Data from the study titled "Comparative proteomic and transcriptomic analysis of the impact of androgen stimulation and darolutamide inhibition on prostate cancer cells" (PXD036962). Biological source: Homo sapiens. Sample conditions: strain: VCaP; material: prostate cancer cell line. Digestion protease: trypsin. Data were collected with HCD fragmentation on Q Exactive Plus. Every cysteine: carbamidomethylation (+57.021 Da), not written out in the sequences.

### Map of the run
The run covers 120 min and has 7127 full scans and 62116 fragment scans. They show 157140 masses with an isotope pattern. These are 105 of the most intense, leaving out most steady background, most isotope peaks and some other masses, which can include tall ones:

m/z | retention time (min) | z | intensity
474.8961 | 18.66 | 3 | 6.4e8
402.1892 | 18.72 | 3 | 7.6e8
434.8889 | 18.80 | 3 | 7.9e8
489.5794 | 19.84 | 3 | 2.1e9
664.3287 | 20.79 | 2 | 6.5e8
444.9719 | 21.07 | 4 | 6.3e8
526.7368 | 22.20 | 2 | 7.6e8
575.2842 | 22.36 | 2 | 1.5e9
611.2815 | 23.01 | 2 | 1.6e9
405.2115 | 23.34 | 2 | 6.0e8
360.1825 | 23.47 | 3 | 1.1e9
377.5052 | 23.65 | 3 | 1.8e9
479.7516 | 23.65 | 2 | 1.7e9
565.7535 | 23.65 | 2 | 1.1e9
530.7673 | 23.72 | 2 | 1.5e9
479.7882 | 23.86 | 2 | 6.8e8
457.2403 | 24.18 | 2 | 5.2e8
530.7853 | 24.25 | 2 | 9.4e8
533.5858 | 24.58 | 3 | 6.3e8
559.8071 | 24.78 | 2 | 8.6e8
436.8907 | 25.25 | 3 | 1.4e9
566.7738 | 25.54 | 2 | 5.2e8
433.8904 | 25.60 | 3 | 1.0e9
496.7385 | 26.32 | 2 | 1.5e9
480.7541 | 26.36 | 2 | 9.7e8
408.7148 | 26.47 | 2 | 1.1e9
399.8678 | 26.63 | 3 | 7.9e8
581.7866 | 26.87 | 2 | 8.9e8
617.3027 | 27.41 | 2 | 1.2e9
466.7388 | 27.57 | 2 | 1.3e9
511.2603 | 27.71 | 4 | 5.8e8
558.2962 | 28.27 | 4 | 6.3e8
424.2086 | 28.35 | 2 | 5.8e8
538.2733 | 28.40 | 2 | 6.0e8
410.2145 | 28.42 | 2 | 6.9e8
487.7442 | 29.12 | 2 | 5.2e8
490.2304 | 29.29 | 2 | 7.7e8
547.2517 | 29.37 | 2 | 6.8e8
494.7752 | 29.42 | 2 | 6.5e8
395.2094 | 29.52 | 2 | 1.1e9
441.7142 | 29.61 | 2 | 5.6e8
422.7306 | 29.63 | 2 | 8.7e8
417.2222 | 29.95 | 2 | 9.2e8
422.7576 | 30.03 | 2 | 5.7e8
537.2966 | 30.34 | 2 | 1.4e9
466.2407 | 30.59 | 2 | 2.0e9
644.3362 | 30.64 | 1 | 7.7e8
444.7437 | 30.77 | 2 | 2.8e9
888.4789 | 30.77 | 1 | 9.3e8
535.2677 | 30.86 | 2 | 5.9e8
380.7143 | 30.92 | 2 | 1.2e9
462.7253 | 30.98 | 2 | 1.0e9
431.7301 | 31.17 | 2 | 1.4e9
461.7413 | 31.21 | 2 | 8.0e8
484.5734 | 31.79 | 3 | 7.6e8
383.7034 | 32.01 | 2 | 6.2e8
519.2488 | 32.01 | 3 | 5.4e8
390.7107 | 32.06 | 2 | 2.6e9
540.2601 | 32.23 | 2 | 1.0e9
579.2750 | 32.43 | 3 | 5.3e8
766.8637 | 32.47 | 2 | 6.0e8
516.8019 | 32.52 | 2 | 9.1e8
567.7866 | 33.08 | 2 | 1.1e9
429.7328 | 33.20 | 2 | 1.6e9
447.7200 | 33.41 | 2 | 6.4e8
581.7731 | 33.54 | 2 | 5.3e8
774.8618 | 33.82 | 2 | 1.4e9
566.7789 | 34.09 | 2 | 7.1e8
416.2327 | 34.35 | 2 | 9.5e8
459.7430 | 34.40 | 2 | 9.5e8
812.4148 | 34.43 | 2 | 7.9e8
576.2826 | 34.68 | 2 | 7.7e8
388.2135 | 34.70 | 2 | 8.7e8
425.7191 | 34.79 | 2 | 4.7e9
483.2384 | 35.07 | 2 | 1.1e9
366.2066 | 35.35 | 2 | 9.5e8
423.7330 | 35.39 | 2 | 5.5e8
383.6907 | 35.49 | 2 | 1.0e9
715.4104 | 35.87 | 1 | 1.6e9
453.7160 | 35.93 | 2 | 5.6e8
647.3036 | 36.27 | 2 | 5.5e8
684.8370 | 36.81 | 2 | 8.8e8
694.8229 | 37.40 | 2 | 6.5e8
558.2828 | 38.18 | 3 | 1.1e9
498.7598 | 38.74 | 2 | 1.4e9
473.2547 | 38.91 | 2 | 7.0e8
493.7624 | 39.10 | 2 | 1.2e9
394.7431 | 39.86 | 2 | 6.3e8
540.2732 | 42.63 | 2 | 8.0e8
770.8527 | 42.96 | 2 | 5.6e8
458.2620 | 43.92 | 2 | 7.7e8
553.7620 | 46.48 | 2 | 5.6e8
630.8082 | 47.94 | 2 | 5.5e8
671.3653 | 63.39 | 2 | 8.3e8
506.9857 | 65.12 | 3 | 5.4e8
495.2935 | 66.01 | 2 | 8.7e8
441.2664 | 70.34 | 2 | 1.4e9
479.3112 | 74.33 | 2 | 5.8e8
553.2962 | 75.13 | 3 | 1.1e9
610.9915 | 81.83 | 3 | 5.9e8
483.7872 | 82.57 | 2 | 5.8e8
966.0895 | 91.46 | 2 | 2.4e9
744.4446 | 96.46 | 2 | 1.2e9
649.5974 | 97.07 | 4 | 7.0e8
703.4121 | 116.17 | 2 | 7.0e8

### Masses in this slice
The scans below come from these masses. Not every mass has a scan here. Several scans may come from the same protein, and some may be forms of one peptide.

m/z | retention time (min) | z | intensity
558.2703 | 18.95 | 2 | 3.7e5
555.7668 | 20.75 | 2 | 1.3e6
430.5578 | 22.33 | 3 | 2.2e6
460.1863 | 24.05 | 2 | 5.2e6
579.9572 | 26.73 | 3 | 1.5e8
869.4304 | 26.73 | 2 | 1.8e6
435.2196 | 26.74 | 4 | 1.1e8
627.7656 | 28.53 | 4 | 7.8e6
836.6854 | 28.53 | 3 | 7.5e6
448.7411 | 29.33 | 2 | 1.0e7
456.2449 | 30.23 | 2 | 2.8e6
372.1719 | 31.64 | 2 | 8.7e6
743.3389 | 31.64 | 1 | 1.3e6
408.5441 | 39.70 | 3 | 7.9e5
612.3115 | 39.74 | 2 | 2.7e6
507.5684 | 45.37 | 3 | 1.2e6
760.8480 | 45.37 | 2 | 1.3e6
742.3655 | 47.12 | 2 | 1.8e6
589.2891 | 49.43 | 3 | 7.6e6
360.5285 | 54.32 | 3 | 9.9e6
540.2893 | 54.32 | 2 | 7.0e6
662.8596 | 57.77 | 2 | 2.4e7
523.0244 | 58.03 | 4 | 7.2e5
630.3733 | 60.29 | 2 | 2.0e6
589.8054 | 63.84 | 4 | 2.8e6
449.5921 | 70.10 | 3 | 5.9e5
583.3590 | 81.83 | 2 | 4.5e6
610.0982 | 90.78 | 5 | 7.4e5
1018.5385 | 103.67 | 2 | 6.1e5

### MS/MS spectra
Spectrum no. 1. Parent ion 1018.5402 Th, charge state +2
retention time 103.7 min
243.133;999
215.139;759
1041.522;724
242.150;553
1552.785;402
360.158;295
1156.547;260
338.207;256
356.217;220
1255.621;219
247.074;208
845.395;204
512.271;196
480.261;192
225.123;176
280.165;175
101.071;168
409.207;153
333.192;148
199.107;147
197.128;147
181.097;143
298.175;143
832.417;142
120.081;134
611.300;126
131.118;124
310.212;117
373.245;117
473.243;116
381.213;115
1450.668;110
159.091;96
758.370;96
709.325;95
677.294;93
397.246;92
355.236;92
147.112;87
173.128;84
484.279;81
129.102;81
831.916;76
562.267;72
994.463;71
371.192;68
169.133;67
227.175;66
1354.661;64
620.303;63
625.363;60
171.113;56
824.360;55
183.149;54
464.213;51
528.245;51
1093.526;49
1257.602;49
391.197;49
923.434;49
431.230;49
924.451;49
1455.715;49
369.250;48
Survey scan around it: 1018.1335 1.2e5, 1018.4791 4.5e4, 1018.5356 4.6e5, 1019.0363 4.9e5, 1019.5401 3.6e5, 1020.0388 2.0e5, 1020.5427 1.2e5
Match: EIIQPTVVDPVSFMFWK - 90%
Peak labels:
| m/z | ion |
|---|---|
| 101.071 | imm(Q) |
| 120.081 | imm(F) |
| 129.102 | y1-H2O |
| 147.112 | y1 |
| 159.091 | imm(W) |
| 169.133 | PV-CO internal |
| 171.113 | PT-CO internal |
| 181.097 | PT-H2O internal |
| 197.128 | PV internal |
| 199.107 | PT internal |
| 215.139 | a2 |
| 225.123 | b2-H2O |
| 227.175 | II internal |
| 242.150 | IQ internal |
| 243.133 | b2 |
| 280.165 | PTV-H2O internal |
| 298.175 | PTV internal |
| 333.192 | y2 |
| 338.207 | b3-H2O |
| 355.236 | IIQ internal |
| 356.217 | b3 |
| 397.246 | PTVV internal |
| 431.230 | PVSF internal |
| 480.261 | y3 |
| 484.279 | b4 |
| 512.271 | PTVVD internal |
| 562.267 | PVSFM internal |
| 611.300 | y4 |
| 758.370 | y5 |
| 831.916 | y14-H2O(2+) |
| 832.417 | y14-NH3(2+) |
| 845.395 | y6 |
| 1041.522 | y8 |
| 1156.547 | y9 |
| 1255.621 | y10 |
| 1455.715 | y12 |
| 1552.785 | y13 |

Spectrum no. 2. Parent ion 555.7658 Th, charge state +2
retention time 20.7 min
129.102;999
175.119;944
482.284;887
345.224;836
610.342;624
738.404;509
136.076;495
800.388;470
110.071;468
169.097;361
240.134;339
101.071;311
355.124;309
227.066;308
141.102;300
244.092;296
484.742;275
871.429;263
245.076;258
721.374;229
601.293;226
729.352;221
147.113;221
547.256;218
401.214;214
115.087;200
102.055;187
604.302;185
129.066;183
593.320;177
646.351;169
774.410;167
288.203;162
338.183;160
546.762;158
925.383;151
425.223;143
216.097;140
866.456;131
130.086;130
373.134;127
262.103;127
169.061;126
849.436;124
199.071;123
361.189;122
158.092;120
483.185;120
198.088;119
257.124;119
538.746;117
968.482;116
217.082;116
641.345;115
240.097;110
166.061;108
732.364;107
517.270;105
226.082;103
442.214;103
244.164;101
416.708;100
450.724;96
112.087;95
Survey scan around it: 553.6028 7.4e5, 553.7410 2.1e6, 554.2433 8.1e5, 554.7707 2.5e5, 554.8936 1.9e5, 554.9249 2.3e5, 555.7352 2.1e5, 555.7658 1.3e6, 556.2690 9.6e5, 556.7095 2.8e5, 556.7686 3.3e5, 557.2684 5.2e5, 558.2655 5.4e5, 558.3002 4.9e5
Match: (fo)-ESQQQHGLR - 85%; else other - 15%
Peak labels:
| m/z | ion |
|---|---|
| 101.071 | imm(Q) |
| 102.055 | imm(E) |
| 110.071 | imm(H) |
| 112.087 | imm(R-NH3) |
| 158.092 | y1-NH3 |
| 175.119 | y1 |
| 198.088 | SQ-H2O internal |
| 216.097 | SQ internal |
| 217.082 | a2 |
| 227.066 | b2-H2O |
| 245.076 | b2 |
| 257.124 | QQ internal |
| 288.203 | y2 |
| 345.224 | y3 |
| 355.124 | b3-H2O |
| 361.189 | y6-NH3(2+) |
| 373.134 | b3 |
| 425.223 | y7-NH3(2+) |
| 482.284 | y4 |
| 483.185 | b4-H2O |
| 546.762 | precursor-H2O(2+) |
| 547.256 | precursor-NH3(2+) |
| 593.320 | y5-NH3 |
| 610.342 | y5 |
| 721.374 | y6-NH3 |
| 738.404 | y6 |
| 849.436 | y7-NH3 |
| 866.456 | y7 |

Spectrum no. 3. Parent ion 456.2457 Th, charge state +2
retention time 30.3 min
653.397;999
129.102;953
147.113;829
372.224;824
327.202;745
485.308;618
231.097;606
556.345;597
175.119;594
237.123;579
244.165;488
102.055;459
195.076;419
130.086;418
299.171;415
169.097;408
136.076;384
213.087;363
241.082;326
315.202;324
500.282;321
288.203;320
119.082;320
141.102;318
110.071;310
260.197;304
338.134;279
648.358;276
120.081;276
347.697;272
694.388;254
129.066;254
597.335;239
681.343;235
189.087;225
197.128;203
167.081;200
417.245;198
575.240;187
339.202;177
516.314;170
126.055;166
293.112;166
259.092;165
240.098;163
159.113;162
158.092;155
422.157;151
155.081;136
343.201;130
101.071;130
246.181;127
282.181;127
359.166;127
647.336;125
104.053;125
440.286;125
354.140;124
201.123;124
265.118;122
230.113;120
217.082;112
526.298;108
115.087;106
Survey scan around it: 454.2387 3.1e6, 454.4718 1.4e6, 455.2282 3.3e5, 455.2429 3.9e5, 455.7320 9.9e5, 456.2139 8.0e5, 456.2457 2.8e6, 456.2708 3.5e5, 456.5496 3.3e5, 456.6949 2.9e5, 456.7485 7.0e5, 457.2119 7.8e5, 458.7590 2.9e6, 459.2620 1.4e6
Match: EEPALGPAK - 99%
Peak labels:
| m/z | ion |
|---|---|
| 102.055 | a1 |
| 129.102 | y1-H2O |
| 130.086 | y1-NH3 |
| 147.113 | y1 |
| 201.123 | y2-NH3 |
| 231.097 | a2 |
| 241.082 | b2-H2O |
| 259.092 | b2 |
| 282.181 | PAL internal |
| 315.202 | y3 |
| 327.202 | y7(2+) |
| 338.134 | b3-H2O |
| 339.202 | PALG internal |
| 372.224 | y4 |
| 485.308 | y5 |
| 556.345 | y6 |
| 653.397 | y7 |

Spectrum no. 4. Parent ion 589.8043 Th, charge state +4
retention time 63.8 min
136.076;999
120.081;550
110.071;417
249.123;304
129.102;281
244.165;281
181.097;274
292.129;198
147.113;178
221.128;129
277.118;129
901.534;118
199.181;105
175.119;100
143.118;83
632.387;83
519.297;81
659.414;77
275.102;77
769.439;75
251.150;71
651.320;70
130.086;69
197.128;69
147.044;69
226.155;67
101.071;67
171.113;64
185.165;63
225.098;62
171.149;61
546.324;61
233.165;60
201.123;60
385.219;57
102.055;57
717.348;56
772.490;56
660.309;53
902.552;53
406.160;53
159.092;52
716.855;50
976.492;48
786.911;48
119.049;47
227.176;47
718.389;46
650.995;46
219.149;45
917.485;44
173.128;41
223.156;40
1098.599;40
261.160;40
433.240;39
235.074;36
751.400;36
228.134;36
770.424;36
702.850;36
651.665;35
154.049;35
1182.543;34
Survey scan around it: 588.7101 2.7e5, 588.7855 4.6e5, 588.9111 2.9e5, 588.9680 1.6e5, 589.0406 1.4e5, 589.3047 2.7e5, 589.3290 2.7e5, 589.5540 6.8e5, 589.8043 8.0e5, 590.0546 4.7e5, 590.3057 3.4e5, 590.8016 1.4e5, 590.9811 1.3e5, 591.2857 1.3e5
Match: YQLGSSFHSHLSELHIFQPK selected as M+1 - 99%
Peak labels:
| m/z | ion |
|---|---|
| 101.071 | imm(Q) |
| 102.055 | imm(E) |
| 110.071 | imm(H) |
| 120.081 | imm(F) |
| 129.102 | y1-H2O |
| 130.086 | y1-NH3 |
| 136.076 | imm(Y) |
| 143.118 | LG-CO internal |
| 147.113 | y1 |
| 171.113 | LG internal |
| 173.128 | LS-CO internal |
| 201.123 | LS internal |
| 223.156 | HL-CO internal |
| 225.098 | HS internal |
| 226.155 | y2-H2O |
| 233.165 | IF-CO internal |
| 244.165 | y2 |
| 251.150 | HL internal |
| 261.160 | IF internal |
| 275.102 | b2-NH3 |
| 292.129 | b2 |
| 385.219 | y6(2+) |
| 519.297 | y4 |
| 632.387 | y5 |
| 650.995 | y17(3+) |
| 718.389 | y12(2+) |
| 769.439 | y6 |
| 786.911 | y13(2+) |
| 1098.599 | y9 |

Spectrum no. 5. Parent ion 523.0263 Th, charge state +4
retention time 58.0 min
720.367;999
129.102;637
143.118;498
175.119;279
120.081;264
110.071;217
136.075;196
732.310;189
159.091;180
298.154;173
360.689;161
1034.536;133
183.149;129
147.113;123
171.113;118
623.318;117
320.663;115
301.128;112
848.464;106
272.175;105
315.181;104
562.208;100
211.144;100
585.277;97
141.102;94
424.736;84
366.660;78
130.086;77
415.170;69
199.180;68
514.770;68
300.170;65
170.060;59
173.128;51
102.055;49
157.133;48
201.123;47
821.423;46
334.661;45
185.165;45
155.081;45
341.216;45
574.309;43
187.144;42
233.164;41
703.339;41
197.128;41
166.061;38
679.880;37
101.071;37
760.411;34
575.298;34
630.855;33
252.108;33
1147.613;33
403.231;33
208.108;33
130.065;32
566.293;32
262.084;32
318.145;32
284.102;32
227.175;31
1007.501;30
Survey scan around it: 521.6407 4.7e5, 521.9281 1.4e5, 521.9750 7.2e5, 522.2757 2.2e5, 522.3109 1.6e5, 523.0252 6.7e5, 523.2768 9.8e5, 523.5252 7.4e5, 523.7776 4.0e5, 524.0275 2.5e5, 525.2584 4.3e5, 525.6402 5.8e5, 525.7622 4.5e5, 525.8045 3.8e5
Match: AVYHNM(ox)PLIWKPGYLDR - 90%
Peak labels:
| m/z | ion |
|---|---|
| 110.071 | imm(H) |
| 136.075 | imm(Y) |
| 143.118 | a2 |
| 155.081 | PG internal |
| 159.091 | imm(W) |
| 171.113 | b2 |
| 175.119 | y1 |
| 183.149 | PL-CO internal |
| 199.180 | LI-CO internal |
| 211.144 | PL internal |
| 227.175 | LI internal |
| 252.108 | HN internal |
| 262.084 | NM(ox) internal |
| 272.175 | IW-CO internal |
| 300.170 | IW internal |
| 301.128 | YH internal |
| 315.181 | WK internal |
| 318.145 | PGY internal |
| 360.689 | y6(2+) |
| 366.660 | b6(2+) |
| 403.231 | y3 |
| 415.170 | YHN internal |
| 424.736 | y7(2+) |
| 562.208 | YHNM(ox) internal |
| 566.293 | y4 |
| 574.309 | y9(2+) |
| 585.277 | b5 |
| 623.318 | y5 |
| 630.855 | y10(2+) |
| 703.339 | y6-NH3 |
| 720.367 | y6 |
| 732.310 | b6 |
| 848.464 | y7 |
| 1034.536 | y8 |
| 1147.613 | y9 |

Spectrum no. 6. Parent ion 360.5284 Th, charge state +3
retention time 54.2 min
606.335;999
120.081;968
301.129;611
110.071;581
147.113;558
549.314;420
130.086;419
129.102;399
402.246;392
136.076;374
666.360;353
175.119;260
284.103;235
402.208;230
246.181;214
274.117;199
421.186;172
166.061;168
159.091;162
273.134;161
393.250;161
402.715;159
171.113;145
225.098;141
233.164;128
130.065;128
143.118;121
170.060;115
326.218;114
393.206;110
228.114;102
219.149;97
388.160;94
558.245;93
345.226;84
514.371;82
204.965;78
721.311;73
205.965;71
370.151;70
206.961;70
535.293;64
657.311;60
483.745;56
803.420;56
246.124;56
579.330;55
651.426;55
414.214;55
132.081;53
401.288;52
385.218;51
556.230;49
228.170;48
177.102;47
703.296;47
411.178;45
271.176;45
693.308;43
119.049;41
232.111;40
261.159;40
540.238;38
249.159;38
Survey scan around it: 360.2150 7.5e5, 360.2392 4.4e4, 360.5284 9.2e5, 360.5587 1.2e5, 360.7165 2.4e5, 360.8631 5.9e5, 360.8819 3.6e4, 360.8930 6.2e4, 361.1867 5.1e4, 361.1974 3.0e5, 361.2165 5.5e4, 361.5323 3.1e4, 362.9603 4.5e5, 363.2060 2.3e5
Match: LYHSWFVK - 99%
Peak labels:
| m/z | ion |
|---|---|
| 110.071 | imm(H) |
| 120.081 | imm(F) |
| 129.102 | y1-H2O |
| 130.086 | y1-NH3 |
| 136.076 | imm(Y) |
| 147.113 | y1 |
| 159.091 | imm(W) |
| 228.170 | y2-H2O |
| 246.181 | y2 |
| 249.159 | a2 |
| 370.151 | YHS-H2O internal |
| 388.160 | YHS internal |
| 393.206 | y6-H2O(2+) |
| 393.250 | y3 |
| 411.178 | HSW internal |
| 414.214 | b3 |
| 421.186 | SWF internal |
| 483.745 | y7(2+) |
| 558.245 | HSWF internal |
| 579.330 | y4 |
| 666.360 | y5 |
| 803.420 | y6 |

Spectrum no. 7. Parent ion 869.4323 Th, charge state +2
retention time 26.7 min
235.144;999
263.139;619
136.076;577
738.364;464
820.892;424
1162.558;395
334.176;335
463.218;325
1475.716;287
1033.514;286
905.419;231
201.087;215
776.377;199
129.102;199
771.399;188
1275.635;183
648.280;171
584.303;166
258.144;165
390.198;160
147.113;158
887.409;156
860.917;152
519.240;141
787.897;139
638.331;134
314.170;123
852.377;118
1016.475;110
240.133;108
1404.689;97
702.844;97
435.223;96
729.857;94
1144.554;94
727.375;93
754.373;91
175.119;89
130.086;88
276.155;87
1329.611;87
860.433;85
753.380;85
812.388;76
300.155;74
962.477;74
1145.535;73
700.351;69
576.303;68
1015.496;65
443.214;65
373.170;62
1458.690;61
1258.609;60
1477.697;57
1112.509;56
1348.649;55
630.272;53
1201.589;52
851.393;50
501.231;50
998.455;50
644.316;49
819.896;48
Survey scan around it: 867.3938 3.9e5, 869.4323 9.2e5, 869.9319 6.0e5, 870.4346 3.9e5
Match: YVAEIEKEKEENEK - 99%
Peak labels:
| m/z | ion |
|---|---|
| 129.102 | y1-H2O |
| 130.086 | y1-NH3 |
| 136.076 | imm(Y) |
| 147.113 | y1 |
| 201.087 | AE internal |
| 235.144 | a2 |
| 258.144 | y2-H2O |
| 263.139 | b2 |
| 276.155 | y2 |
| 300.155 | VAE internal |
| 314.170 | AEI internal |
| 334.176 | b3 |
| 373.170 | y3-NH3 |
| 390.198 | y3 |
| 435.223 | a4 |
| 443.214 | AEIE internal |
| 463.218 | b4 |
| 501.231 | y4-H2O |
| 519.240 | y4 |
| 576.303 | b5 |
| 630.272 | y5-H2O |
| 648.280 | y5 |
| 702.844 | y11(2+) |
| 729.857 | y12-NH3(2+) |
| 738.364 | y12(2+) |
| 776.377 | y6 |
| 787.897 | y13(2+) |
| 860.917 | precursor-NH3(2+) |
| 887.409 | y7-H2O |
| 905.419 | y7 |
| 962.477 | b8 |
| 1015.496 | y8-H2O |
| 1033.514 | y8 |
| 1144.554 | y9-H2O |
| 1145.535 | y9-NH3 |
| 1162.558 | y9 |
| 1258.609 | y10-NH3 |
| 1275.635 | y10 |
| 1348.649 | b11 |
| 1404.689 | y11 |
| 1458.690 | y12-NH3 |
| 1475.716 | y12 |

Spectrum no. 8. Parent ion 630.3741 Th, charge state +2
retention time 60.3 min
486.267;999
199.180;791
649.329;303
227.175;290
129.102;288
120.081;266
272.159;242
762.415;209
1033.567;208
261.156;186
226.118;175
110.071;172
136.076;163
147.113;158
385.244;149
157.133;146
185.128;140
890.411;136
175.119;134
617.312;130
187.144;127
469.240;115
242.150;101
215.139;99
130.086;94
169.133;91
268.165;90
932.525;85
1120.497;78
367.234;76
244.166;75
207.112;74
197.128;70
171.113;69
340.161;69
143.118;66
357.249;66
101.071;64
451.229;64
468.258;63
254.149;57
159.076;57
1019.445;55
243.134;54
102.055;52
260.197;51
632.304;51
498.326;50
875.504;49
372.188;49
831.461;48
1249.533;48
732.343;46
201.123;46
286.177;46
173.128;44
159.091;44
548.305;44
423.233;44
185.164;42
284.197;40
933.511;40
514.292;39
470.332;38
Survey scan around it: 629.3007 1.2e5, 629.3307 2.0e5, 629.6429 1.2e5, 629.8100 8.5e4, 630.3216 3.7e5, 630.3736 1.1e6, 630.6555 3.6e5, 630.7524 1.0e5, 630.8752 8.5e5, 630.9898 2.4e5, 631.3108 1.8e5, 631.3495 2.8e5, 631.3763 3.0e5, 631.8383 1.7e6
Match: LITGIIYPQNK - 99%
Peak labels:
| m/z | ion |
|---|---|
| 101.071 | imm(Q) |
| 129.102 | y1-H2O |
| 130.086 | y1-NH3 |
| 136.076 | imm(Y) |
| 143.118 | GI-CO internal |
| 147.113 | y1 |
| 159.076 | TG internal |
| 171.113 | GI internal |
| 187.144 | IT-CO internal |
| 197.128 | IT-H2O internal |
| 199.180 | a2 |
| 215.139 | IT internal |
| 226.118 | PQ internal |
| 227.175 | b2 |
| 254.149 | ITG-H2O internal |
| 261.156 | y2 |
| 272.159 | ITG internal |
| 284.197 | GII internal |
| 340.161 | PQN internal |
| 357.249 | a4 |
| 367.234 | b4-H2O |
| 372.188 | y3-NH3 |
| 385.244 | b4 |
| 468.258 | y4-H2O |
| 469.240 | y4-NH3 |
| 470.332 | a5 |
| 486.267 | y4 |
| 498.326 | b5 |
| 632.304 | y5-NH3 |
| 649.329 | y5 |
| 762.415 | y6 |
| 875.504 | y7 |
| 932.525 | y8 |
| 1033.567 | y9 |

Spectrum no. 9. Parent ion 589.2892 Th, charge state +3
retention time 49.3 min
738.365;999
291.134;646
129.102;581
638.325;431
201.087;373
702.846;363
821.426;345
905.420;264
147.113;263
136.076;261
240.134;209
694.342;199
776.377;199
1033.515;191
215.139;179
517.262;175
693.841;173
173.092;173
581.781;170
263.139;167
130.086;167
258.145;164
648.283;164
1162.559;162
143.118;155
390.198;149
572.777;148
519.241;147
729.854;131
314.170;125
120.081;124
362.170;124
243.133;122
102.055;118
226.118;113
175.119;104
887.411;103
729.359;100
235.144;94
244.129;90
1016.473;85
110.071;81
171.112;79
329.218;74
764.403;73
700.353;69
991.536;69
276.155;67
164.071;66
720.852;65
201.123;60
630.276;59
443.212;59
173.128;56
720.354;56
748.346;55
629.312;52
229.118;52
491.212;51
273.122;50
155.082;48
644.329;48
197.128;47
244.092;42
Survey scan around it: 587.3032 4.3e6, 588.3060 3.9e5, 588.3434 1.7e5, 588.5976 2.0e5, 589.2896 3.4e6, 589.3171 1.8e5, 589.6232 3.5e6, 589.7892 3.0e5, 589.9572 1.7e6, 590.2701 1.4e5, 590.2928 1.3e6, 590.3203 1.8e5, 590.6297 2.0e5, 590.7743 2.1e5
Relative to scan 7, this peptide measures about 28.00 Da heavier. Recurring here: that scan's y4, y5, y6, y7, y8, y9, y11(2+) and y12(2+). Moved by the same mass: scan 7's b2 to 291.134, b3 to 362.170, b4 to 491.212.
Match: (fo)-YVAEIEKEKEENEK - 70%; else other - 30%
Peak labels:
| m/z | ion |
|---|---|
| 102.055 | imm(E) |
| 129.102 | y1-H2O |
| 130.086 | y1-NH3 |
| 136.076 | imm(Y) |
| 143.118 | VA-CO internal |
| 147.113 | y1 |
| 164.071 | a1 |
| 171.112 | VA internal |
| 173.092 | AE-CO internal |
| 201.087 | AE internal |
| 215.139 | EI-CO internal |
| 243.133 | EI internal |
| 244.092 | EN internal |
| 258.145 | y2-H2O |
| 263.139 | a2 |
| 273.122 | b2-H2O |
| 276.155 | y2 |
| 291.134 | b2 |
| 314.170 | AEI internal |
| 362.170 | b3 |
| 390.198 | y3 |
| 443.212 | AEIE internal |
| 491.212 | b4 |
| 517.262 | y8(2+) |
| 519.241 | y4 |
| 572.777 | y9-H2O(2+) |
| 581.781 | y9(2+) |
| 630.276 | y5-H2O |
| 638.325 | y10(2+) |
| 648.283 | y5 |
| 693.841 | y11-H2O(2+) |
| 694.342 | y11-H2O(2+) iso1 |
| 702.846 | y11(2+) |
| 729.359 | y12-H2O(2+) |
| 729.854 | y12-NH3(2+) |
| 738.365 | y12(2+) |
| 776.377 | y6 |
| 887.411 | y7-H2O |
| 905.420 | y7 |
| 1033.515 | y8 |
| 1162.559 | y9 |

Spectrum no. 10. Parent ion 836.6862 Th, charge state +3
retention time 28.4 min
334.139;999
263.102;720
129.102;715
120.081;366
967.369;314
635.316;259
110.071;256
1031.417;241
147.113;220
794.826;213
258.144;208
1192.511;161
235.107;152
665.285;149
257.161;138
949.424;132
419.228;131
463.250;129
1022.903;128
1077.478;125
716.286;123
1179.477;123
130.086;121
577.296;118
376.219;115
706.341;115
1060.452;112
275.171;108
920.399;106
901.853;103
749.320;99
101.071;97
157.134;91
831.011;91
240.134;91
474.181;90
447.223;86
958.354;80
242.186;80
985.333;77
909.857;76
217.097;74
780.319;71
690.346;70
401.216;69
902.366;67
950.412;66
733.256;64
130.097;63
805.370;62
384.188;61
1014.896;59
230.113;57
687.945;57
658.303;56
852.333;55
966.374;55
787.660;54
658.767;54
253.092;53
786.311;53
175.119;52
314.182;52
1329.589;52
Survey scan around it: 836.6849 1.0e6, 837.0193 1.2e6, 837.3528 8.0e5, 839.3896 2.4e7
Match: FDALKDDDSGDHDQNEENSTQK - 99%
Peak labels:
| m/z | ion |
|---|---|
| 101.071 | imm(Q) |
| 110.071 | imm(H) |
| 120.081 | imm(F) |
| 129.102 | y1-H2O |
| 130.086 | y1-NH3 |
| 147.113 | y1 |
| 230.113 | TQ internal |
| 235.107 | a2 |
| 242.186 | LK internal |
| 253.092 | DH internal |
| 257.161 | y2-H2O |
| 258.144 | y2-NH3 |
| 263.102 | b2 |
| 275.171 | y2 |
| 334.139 | b3 |
| 376.219 | y3 |
| 419.228 | a4 |
| 447.223 | b4 |
| 463.250 | y4 |
| 474.181 | KDDD internal |
| 577.296 | y5 |
| 658.767 | b12(2+) |
| 665.285 | y11(2+) |
| 690.346 | b6 |
| 706.341 | y6 |
| 716.286 | b13(2+) |
| 749.320 | y20(3+) |
| 780.319 | b14(2+) |
| 786.311 | y14-NH3(2+) |
| 787.660 | y21(3+) |
| 794.826 | y14(2+) |
| 805.370 | b7 |
| 831.011 | precursor-NH3(3+) |
| 852.333 | y15(2+) |
| 901.853 | b16(2+) |
| 909.857 | y16(2+) |
| 920.399 | b8 |
| 949.424 | y8 |
| 958.354 | y17-H2O(2+) |
| 966.374 | b17(2+) |
| 967.369 | y17(2+) |
| 1014.896 | b18-NH3(2+) |
| 1022.903 | y18-NH3(2+) |
| 1031.417 | y18(2+) |
| 1060.452 | y9-NH3 |
| 1077.478 | y9 |
| 1179.477 | b11 |
| 1192.511 | y10 |

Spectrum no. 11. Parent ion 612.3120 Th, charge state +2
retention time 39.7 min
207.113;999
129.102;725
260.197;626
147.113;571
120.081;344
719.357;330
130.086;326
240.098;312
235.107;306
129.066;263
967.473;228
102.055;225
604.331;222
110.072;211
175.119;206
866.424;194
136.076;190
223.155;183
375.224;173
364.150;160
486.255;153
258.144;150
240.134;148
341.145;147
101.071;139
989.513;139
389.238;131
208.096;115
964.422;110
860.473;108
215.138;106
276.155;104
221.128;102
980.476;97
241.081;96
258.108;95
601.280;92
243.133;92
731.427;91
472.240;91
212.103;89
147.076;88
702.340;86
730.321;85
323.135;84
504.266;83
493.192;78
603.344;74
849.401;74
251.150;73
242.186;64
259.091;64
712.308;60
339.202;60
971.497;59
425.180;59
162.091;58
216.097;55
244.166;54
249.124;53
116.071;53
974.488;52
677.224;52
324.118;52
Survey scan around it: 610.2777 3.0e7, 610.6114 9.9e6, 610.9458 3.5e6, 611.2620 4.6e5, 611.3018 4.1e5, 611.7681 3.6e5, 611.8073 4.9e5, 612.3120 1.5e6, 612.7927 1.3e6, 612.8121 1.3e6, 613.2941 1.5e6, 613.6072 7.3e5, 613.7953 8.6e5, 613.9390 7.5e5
Match: SFEEKVEN(deam)LK - 99%
Peak labels:
| m/z | ion |
|---|---|
| 102.055 | imm(E) |
| 120.081 | imm(F) |
| 129.102 | y1-H2O |
| 130.086 | y1-NH3 |
| 147.113 | y1 |
| 207.113 | a2 |
| 235.107 | b2 |
| 240.134 | EK-H2O internal |
| 241.081 | EE-H2O internal |
| 242.186 | y2-H2O |
| 258.144 | EK internal |
| 259.091 | EE internal |
| 260.197 | y2 |
| 364.150 | b3 |
| 375.224 | y3 |
| 472.240 | KVEN(deam) internal |
| 486.255 | y4-H2O |
| 493.192 | b4 |
| 504.266 | y4 |
| 702.340 | b6-H2O |
| 731.427 | y6 |
| 849.401 | b7 |
| 860.473 | y7 |
| 964.422 | b8 |
| 971.497 | y8-H2O |
| 989.513 | y8 |

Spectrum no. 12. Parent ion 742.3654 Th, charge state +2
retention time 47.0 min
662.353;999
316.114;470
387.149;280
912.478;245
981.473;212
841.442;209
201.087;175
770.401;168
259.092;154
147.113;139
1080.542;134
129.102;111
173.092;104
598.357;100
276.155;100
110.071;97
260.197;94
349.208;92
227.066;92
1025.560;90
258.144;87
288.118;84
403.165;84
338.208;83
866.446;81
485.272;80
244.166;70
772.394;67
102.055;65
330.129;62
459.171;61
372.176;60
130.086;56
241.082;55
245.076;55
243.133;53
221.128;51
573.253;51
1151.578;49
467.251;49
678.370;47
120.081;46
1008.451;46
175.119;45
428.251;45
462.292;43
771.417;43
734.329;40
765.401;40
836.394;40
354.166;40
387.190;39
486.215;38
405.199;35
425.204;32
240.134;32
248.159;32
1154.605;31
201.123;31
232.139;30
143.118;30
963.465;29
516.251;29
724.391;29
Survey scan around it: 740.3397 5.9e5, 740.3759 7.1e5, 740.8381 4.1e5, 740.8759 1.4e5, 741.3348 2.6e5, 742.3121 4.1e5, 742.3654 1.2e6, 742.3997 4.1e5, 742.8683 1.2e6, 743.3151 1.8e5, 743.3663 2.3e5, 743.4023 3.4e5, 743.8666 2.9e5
Match: AEEELAAGDLGPSPK - 99%
Peak labels:
| m/z | ion |
|---|---|
| 102.055 | imm(E) |
| 129.102 | y1-H2O |
| 130.086 | y1-NH3 |
| 147.113 | y1 |
| 173.092 | a2 |
| 201.087 | b2 |
| 244.166 | y2 |
| 330.129 | b3 |
| 354.166 | EEL-H2O internal |
| 372.176 | EEL internal |
| 428.251 | y4 |
| 459.171 | b4 |
| 485.272 | y5 |
| 598.357 | y6 |
| 770.401 | y8 |
| 841.442 | y9 |
| 912.478 | y10 |
| 1025.560 | y11 |
| 1154.605 | y12 |

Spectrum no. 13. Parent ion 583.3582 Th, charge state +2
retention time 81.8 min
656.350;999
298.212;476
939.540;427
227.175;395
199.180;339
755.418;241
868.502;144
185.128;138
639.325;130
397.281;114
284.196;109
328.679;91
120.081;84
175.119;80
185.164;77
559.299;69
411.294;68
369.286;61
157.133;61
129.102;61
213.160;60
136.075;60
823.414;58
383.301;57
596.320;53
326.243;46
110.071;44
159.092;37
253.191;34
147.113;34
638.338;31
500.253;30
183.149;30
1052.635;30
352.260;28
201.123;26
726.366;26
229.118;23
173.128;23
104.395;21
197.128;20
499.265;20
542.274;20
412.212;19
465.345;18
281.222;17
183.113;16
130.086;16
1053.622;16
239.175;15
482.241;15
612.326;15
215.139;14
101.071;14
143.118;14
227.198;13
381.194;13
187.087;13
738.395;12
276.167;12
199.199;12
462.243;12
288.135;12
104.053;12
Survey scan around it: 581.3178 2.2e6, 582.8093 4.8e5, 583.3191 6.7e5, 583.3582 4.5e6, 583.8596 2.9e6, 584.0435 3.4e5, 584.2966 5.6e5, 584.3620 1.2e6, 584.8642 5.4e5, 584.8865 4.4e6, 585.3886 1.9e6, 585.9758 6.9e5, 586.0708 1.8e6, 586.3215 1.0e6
Match: ILALVPPWTR - 99%
Peak labels:
| m/z | ion |
|---|---|
| 157.133 | LA-CO internal |
| 159.092 | imm(W) |
| 175.119 | y1 |
| 185.128 | LA internal |
| 185.164 | LV-CO internal |
| 197.128 | VP internal |
| 199.180 | a2 |
| 213.160 | LV internal |
| 227.175 | b2 |
| 276.167 | y2 |
| 284.196 | ALV internal |
| 288.135 | WT internal |
| 298.212 | b3 |
| 328.679 | y5(2+) |
| 381.194 | PPW internal |
| 383.301 | a4 |
| 397.281 | LALV internal |
| 411.294 | b4 |
| 462.243 | y3 |
| 482.241 | PPWT internal |
| 542.274 | y4-NH3 |
| 559.299 | y4 |
| 638.338 | y5-H2O |
| 639.325 | y5-NH3 |
| 656.350 | y5 |
| 738.395 | y6-NH3 |
| 755.418 | y6 |
| 868.502 | y7 |
| 939.540 | y8 |

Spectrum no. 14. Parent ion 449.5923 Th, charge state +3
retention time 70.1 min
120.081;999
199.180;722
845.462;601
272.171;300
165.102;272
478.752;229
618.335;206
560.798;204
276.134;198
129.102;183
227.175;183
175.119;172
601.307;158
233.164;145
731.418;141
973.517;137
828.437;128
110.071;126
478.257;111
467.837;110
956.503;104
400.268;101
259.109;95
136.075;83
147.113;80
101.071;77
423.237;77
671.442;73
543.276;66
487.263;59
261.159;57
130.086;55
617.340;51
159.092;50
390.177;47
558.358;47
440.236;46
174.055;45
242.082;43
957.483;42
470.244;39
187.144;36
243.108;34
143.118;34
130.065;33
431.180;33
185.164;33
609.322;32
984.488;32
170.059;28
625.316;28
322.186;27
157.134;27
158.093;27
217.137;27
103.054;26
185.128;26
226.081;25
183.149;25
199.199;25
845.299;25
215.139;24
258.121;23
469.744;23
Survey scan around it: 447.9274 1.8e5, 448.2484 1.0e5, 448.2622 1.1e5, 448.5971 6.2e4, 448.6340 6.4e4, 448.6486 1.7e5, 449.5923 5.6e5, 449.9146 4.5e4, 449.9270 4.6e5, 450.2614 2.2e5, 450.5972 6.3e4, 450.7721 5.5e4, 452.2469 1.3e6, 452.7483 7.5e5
Match: LLFQNLW(diox)KPR - 90%
Peak labels:
| m/z | ion |
|---|---|
| 101.071 | imm(Q) |
| 120.081 | imm(F) |
| 158.093 | y1-NH3 |
| 159.092 | imm(W) |
| 175.119 | y1 |
| 199.180 | a2 |
| 227.175 | b2 |
| 233.164 | LF-CO internal |
| 243.108 | QN internal |
| 261.159 | LF internal |
| 272.171 | y2 |
| 276.134 | FQ internal |
| 390.177 | FQN internal |
| 400.268 | y3 |
| 423.237 | y6(2+) |
| 478.752 | y7-NH3(2+) |
| 487.263 | y7(2+) |
| 560.798 | y8(2+) |
| 601.307 | y4-NH3 |
| 617.340 | y9(2+) |
| 618.335 | y4 |
| 731.418 | y5 |
| 828.437 | y6-NH3 |
| 845.462 | y6 |
| 956.503 | y7-NH3 |
| 973.517 | y7 |

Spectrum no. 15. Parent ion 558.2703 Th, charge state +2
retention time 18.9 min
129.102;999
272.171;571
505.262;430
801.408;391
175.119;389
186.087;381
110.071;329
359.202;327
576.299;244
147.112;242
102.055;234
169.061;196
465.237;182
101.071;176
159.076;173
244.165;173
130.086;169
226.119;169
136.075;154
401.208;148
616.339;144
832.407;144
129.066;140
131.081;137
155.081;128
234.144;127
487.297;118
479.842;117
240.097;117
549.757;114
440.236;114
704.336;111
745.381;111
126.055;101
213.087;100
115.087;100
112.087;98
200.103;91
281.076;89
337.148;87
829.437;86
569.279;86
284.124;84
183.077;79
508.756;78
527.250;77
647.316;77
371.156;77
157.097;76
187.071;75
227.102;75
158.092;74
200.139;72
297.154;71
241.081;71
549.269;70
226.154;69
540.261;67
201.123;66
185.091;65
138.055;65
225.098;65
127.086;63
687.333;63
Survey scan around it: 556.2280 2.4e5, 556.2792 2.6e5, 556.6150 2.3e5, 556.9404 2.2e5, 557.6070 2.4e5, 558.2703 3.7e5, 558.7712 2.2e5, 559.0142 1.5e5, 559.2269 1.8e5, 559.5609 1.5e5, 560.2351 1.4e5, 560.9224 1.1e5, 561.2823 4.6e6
Match: (fo)-TGPSEEKPSR - 80%; else other - 20%
Peak labels:
| m/z | ion |
|---|---|
| 102.055 | a1 |
| 112.087 | imm(R-NH3) |
| 158.092 | y1-NH3 |
| 159.076 | a2 |
| 169.061 | b2-H2O |
| 175.119 | y1 |
| 187.071 | b2 |
| 284.124 | b3 |
| 359.202 | y3 |
| 371.156 | b4 |
| 465.237 | y8(2+) |
| 487.297 | y4 |
| 549.269 | precursor-H2O(2+) |
| 549.757 | precursor-NH3(2+) |
| 616.339 | y5 |
| 745.381 | y6 |
| 832.407 | y7 |

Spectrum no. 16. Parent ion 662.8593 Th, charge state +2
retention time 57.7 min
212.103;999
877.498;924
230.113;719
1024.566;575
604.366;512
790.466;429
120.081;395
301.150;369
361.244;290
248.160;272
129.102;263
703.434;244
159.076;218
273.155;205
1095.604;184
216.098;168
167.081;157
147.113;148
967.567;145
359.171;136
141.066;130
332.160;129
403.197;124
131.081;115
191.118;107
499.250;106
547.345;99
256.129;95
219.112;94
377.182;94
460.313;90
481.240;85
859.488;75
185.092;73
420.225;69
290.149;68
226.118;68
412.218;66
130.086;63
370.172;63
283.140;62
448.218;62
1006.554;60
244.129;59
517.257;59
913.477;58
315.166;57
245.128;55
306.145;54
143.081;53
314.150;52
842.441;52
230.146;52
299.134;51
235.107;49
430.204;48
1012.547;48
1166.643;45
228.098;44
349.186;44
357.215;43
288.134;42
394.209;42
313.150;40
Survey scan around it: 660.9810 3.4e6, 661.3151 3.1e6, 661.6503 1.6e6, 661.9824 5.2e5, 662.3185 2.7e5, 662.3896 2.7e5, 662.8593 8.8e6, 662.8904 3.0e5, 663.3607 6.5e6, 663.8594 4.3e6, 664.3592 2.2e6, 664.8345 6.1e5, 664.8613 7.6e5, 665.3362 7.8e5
Match: ASAAFSSVGSVITK - 99%
Peak labels:
| m/z | ion |
|---|---|
| 120.081 | imm(F) |
| 129.102 | y1-H2O |
| 130.086 | y1-NH3 |
| 131.081 | a2 |
| 141.066 | b2-H2O |
| 143.081 | AA internal |
| 147.113 | y1 |
| 159.076 | b2 |
| 191.118 | AF-CO internal |
| 212.103 | b3-H2O |
| 219.112 | AF internal |
| 226.118 | SVG-H2O internal |
| 230.113 | b3 |
| 230.146 | y2-H2O |
| 235.107 | FS internal |
| 244.129 | SVG internal |
| 248.160 | y2 |
| 273.155 | a4 |
| 283.140 | b4-H2O |
| 288.134 | AFS-H2O internal |
| 290.149 | AAF internal |
| 301.150 | b4 |
| 306.145 | AFS internal |
| 357.215 | GSVI internal |
| 361.244 | y3 |
| 377.182 | SAAF internal |
| 420.225 | a5 |
| 430.204 | b5-H2O |
| 448.218 | b5 |
| 460.313 | y4 |
| 547.345 | y5 |
| 604.366 | y6 |
| 703.434 | y7 |
| 790.466 | y8 |
| 859.488 | y9-H2O |
| 877.498 | y9 |
| 1006.554 | y10-H2O |
| 1024.566 | y10 |
| 1095.604 | y11 |
| 1166.643 | y12 |
Further peaks fit a co-eluting peptide: SQVVAGTNYFIK (2+, m/z 663.86): b2 216.098, b3 315.166, y7 842.441, y8 913.477, y9 1012.547

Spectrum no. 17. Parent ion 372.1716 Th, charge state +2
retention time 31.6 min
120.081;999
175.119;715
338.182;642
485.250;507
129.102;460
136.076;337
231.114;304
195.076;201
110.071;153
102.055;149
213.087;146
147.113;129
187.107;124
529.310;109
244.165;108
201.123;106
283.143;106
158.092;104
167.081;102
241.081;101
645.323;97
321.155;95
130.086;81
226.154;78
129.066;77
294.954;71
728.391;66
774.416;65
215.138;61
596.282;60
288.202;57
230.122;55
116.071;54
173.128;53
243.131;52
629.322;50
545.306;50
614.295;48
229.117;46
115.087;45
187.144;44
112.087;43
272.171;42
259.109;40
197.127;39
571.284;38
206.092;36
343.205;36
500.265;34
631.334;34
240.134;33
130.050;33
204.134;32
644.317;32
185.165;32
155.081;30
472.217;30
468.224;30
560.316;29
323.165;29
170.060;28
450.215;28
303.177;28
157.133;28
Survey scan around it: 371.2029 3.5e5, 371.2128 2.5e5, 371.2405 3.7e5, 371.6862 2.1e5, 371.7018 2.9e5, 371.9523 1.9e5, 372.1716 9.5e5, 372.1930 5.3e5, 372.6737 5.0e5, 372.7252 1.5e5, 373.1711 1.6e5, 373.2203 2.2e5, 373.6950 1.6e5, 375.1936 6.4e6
Match: EEHGSGK - 90%
Peak labels:
| m/z | ion |
|---|---|
| 102.055 | a1 |
| 110.071 | imm(H) |
| 129.102 | y1-H2O |
| 130.086 | y1-NH3 |
| 147.113 | y1 |
| 187.107 | y2-NH3 |
| 204.134 | y2 |
| 241.081 | b2-H2O |
| 243.131 | y5(2+) |
| 468.224 | y5-NH3 |
| 485.250 | y5 |
| 596.282 | y6-H2O |
| 614.295 | y6 |

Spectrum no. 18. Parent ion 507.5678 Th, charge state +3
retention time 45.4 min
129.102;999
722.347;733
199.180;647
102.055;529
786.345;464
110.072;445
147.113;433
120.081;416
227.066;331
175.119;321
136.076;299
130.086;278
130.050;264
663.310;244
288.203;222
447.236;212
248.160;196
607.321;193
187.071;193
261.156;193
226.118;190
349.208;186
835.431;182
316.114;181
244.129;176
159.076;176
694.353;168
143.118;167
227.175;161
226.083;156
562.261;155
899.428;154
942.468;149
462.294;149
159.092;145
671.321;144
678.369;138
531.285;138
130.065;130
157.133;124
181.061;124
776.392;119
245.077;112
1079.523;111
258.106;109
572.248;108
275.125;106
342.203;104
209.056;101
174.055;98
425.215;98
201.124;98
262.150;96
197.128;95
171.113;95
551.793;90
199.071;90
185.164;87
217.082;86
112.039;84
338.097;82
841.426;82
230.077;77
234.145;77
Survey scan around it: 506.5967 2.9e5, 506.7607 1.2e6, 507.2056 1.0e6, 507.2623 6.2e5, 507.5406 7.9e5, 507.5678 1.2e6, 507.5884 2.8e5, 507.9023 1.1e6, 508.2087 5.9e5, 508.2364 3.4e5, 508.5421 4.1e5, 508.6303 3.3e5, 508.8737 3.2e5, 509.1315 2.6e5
Match: ENEEDKLTDWNK - 99%
Peak labels:
| m/z | ion |
|---|---|
| 102.055 | a1 |
| 129.102 | y1-H2O |
| 130.086 | y1-NH3 |
| 147.113 | y1 |
| 159.092 | imm(W) |
| 226.083 | b2-H2O |
| 227.066 | b2-NH3 |
| 244.129 | y2-NH3 |
| 261.156 | y2 |
| 447.236 | y3 |
| 562.261 | y4 |
| 663.310 | y5 |
| 776.392 | y6 |

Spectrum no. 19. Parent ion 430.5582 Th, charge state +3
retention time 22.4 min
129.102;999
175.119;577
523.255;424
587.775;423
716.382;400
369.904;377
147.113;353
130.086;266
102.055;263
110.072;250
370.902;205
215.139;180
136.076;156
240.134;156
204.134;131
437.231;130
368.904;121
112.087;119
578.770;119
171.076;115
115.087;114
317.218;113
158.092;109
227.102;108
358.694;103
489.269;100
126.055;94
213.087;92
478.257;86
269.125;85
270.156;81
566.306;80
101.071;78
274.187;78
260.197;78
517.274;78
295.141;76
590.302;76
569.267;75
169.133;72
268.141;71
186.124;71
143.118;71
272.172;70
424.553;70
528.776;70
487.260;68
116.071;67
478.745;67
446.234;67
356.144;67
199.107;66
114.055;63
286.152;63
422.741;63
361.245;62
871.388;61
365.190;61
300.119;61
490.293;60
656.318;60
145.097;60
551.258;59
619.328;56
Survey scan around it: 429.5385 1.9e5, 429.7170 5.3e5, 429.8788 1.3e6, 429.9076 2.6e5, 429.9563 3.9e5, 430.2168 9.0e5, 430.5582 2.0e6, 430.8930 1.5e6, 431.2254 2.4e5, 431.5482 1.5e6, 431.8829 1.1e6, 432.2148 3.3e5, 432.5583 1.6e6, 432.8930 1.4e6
Match: QSTEKPEETLK - 99%
Peak labels:
| m/z | ion |
|---|---|
| 101.071 | a1 |
| 102.055 | imm(E) |
| 129.102 | y1-H2O |
| 130.086 | y1-NH3 |
| 147.113 | y1 |
| 260.197 | y2 |
| 300.119 | b3-NH3 |
| 356.144 | PEE internal |
| 358.694 | y6(2+) |
| 361.245 | y3 |
| 422.741 | y7(2+) |
| 424.553 | precursor-H2O(3+) |
| 478.257 | y8-H2O(2+) |
| 478.745 | y8-NH3(2+) |
| 487.260 | y8(2+) |
| 490.293 | y4 |
| 528.776 | y9-H2O(2+) |
| 619.328 | y5 |
| 716.382 | y6 |

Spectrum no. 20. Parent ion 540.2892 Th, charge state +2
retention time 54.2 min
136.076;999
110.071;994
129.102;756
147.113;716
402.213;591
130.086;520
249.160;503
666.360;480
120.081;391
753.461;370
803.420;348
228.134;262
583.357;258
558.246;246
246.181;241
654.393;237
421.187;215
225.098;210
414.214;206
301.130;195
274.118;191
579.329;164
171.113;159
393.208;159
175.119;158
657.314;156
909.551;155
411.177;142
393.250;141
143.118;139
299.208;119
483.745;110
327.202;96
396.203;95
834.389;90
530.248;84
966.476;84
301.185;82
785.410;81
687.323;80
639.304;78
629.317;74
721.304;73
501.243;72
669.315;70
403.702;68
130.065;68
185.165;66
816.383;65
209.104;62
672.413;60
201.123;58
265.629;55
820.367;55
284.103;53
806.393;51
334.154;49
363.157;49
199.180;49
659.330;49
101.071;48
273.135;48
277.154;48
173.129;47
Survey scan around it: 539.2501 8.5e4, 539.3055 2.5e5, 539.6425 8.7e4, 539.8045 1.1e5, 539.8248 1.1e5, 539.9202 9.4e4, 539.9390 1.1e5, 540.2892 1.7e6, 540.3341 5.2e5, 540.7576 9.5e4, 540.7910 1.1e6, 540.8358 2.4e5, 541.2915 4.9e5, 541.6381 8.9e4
The same neutral mass as scan 6, in a different charge state and at about the same time. Recurring here: scan 6's b3, y1, y2, y3, y4, y5, y6 and y7(2+).
Match: LYHSWFVK - 99%
Peak labels:
| m/z | ion |
|---|---|
| 110.071 | imm(H) |
| 120.081 | imm(F) |
| 129.102 | y1-H2O |
| 130.086 | y1-NH3 |
| 136.076 | imm(Y) |
| 147.113 | y1 |
| 225.098 | HS internal |
| 246.181 | y2 |
| 249.160 | a2 |
| 273.135 | YH-CO internal |
| 274.118 | SW internal |
| 277.154 | b2 |
| 301.130 | YH internal |
| 334.154 | WF internal |
| 393.208 | y6-H2O(2+) |
| 393.250 | y3 |
| 396.203 | b3-H2O |
| 402.213 | y6(2+) |
| 411.177 | HSW internal |
| 414.214 | b3 |
| 421.187 | SWF internal |
| 483.745 | y7(2+) |
| 501.243 | b4 |
| 558.246 | HSWF internal |
| 579.329 | y4 |
| 659.330 | a5 |
| 666.360 | y5 |
| 669.315 | b5-H2O |
| 687.323 | b5 |
| 785.410 | y6-H2O |
| 803.420 | y6 |
| 806.393 | a6 |
| 816.383 | b6-H2O |
| 834.389 | b6 |
| 966.476 | y7 |
Further peaks fit a co-eluting peptide: VAGVVAPTLPR (2+, m/z 540.33): b2 171.113, y1 175.119, b3 228.134, b4 327.202, y5 583.357, y6 654.393, y7 753.461, y9 909.551

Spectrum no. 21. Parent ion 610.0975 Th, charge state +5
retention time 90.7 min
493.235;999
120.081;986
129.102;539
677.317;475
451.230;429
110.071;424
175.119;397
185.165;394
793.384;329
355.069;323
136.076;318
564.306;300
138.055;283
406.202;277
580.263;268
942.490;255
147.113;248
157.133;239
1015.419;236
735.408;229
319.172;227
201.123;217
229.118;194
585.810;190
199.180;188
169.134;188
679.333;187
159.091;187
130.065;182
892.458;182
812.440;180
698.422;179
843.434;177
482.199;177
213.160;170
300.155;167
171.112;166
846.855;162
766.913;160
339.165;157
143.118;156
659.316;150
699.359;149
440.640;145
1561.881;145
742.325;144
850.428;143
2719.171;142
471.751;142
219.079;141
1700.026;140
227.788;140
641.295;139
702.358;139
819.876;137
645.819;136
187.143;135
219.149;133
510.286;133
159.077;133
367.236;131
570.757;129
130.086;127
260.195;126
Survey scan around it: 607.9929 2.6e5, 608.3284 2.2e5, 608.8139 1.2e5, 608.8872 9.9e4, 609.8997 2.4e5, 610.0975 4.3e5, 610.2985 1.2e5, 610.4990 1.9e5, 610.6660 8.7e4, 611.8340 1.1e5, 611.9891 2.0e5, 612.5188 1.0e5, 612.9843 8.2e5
Match: KHEFLTSVLDALSTDMVHAASDPSSSSGR selected as M+1 - 90%
Peak labels:
| m/z | ion |
|---|---|
| 110.071 | imm(H) |
| 120.081 | imm(F) |
| 175.119 | y1 |
| 300.155 | LDA internal |
| 319.172 | y3 |
| 339.165 | y7(2+) |
| 406.202 | y4 |
| 471.751 | b8(2+) |
| 493.235 | y5 |
| 570.757 | y12-H2O(2+) |
| 580.263 | y6 |
| 585.810 | b10(2+) |
| 659.316 | y7-H2O |
| 677.317 | y7 |
| 699.359 | b19(3+) |
| 843.434 | b7 |
| 942.490 | b8 |

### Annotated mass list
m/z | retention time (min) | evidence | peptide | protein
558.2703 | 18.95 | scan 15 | (fo)-TGPSEEKPSR (uncertain) | RBM6, if the peptide is right
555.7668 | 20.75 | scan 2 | (fo)-ESQQQHGLR | SRP68
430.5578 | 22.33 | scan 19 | QSTEKPEETLK | AKAP12
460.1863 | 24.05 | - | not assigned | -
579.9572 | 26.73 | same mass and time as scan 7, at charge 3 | YVAEIEKEKEENEK | PSMA7
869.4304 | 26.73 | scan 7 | YVAEIEKEKEENEK | PSMA7
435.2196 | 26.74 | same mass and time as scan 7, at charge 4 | YVAEIEKEKEENEK | PSMA7
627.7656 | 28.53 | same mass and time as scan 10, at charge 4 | FDALKDDDSGDHDQNEENSTQK | EIF4E2
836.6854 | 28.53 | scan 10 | FDALKDDDSGDHDQNEENSTQK | EIF4E2
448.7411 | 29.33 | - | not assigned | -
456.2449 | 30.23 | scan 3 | EEPALGPAK | SIM2
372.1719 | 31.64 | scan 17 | EEHGSGK | ELP3
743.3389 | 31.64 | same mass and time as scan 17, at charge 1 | EEHGSGK | ELP3
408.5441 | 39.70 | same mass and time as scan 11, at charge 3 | SFEEKVEN(deam)LK | TPD52
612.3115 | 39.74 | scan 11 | SFEEKVEN(deam)LK | TPD52
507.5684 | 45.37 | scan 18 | ENEEDKLTDWNK | RBM6
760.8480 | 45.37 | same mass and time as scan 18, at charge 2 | ENEEDKLTDWNK | RBM6
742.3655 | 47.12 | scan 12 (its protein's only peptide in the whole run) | AEEELAAGDLGPSPK | ALPK3 (rests on one peptide)
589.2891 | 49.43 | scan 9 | (fo)-YVAEIEKEKEENEK (uncertain) | PSMA7, if the peptide is right
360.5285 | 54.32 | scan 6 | LYHSWFVK | TMEM245
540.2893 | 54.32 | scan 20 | LYHSWFVK | TMEM245
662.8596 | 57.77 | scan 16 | ASAAFSSVGSVITK | TPD52
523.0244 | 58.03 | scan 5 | AVYHNM(ox)PLIWKPGYLDR | MRPS27
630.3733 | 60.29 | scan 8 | LITGIIYPQNK | CAPN7
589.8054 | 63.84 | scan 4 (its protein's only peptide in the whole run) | YQLGSSFHSHLSELHIFQPK selected as M+1 | ZNF525 (rests on one peptide)
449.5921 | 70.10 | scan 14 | LLFQNLW(diox)KPR | EIF4E2
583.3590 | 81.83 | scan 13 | ILALVPPWTR | ELP3
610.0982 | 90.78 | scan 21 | KHEFLTSVLDALSTDMVHAASDPSSSSGR selected as M+1 | SMOC2
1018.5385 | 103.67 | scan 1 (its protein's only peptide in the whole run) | EIIQPTVVDPVSFMFWK | MTHFR (rests on one peptide)

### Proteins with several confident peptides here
- Scans 10 and 14: 2 peptides of Eukaryotic translation initiation factor 4E type 2 (EIF4E2, O60573). These scans cover residues 5-26 and 232-241 of its 245 residues.
- Scans 11 and 16: 2 peptides of Tumor protein D52 (TPD52, P55327). These scans cover residues 150-163 and 176-185 of its 224 residues.
- Scans 13 and 17: 2 peptides of Elongator complex protein 3 (ELP3, Q9H9T3). These scans cover residues 352-361 and 511-517 of its 547 residues.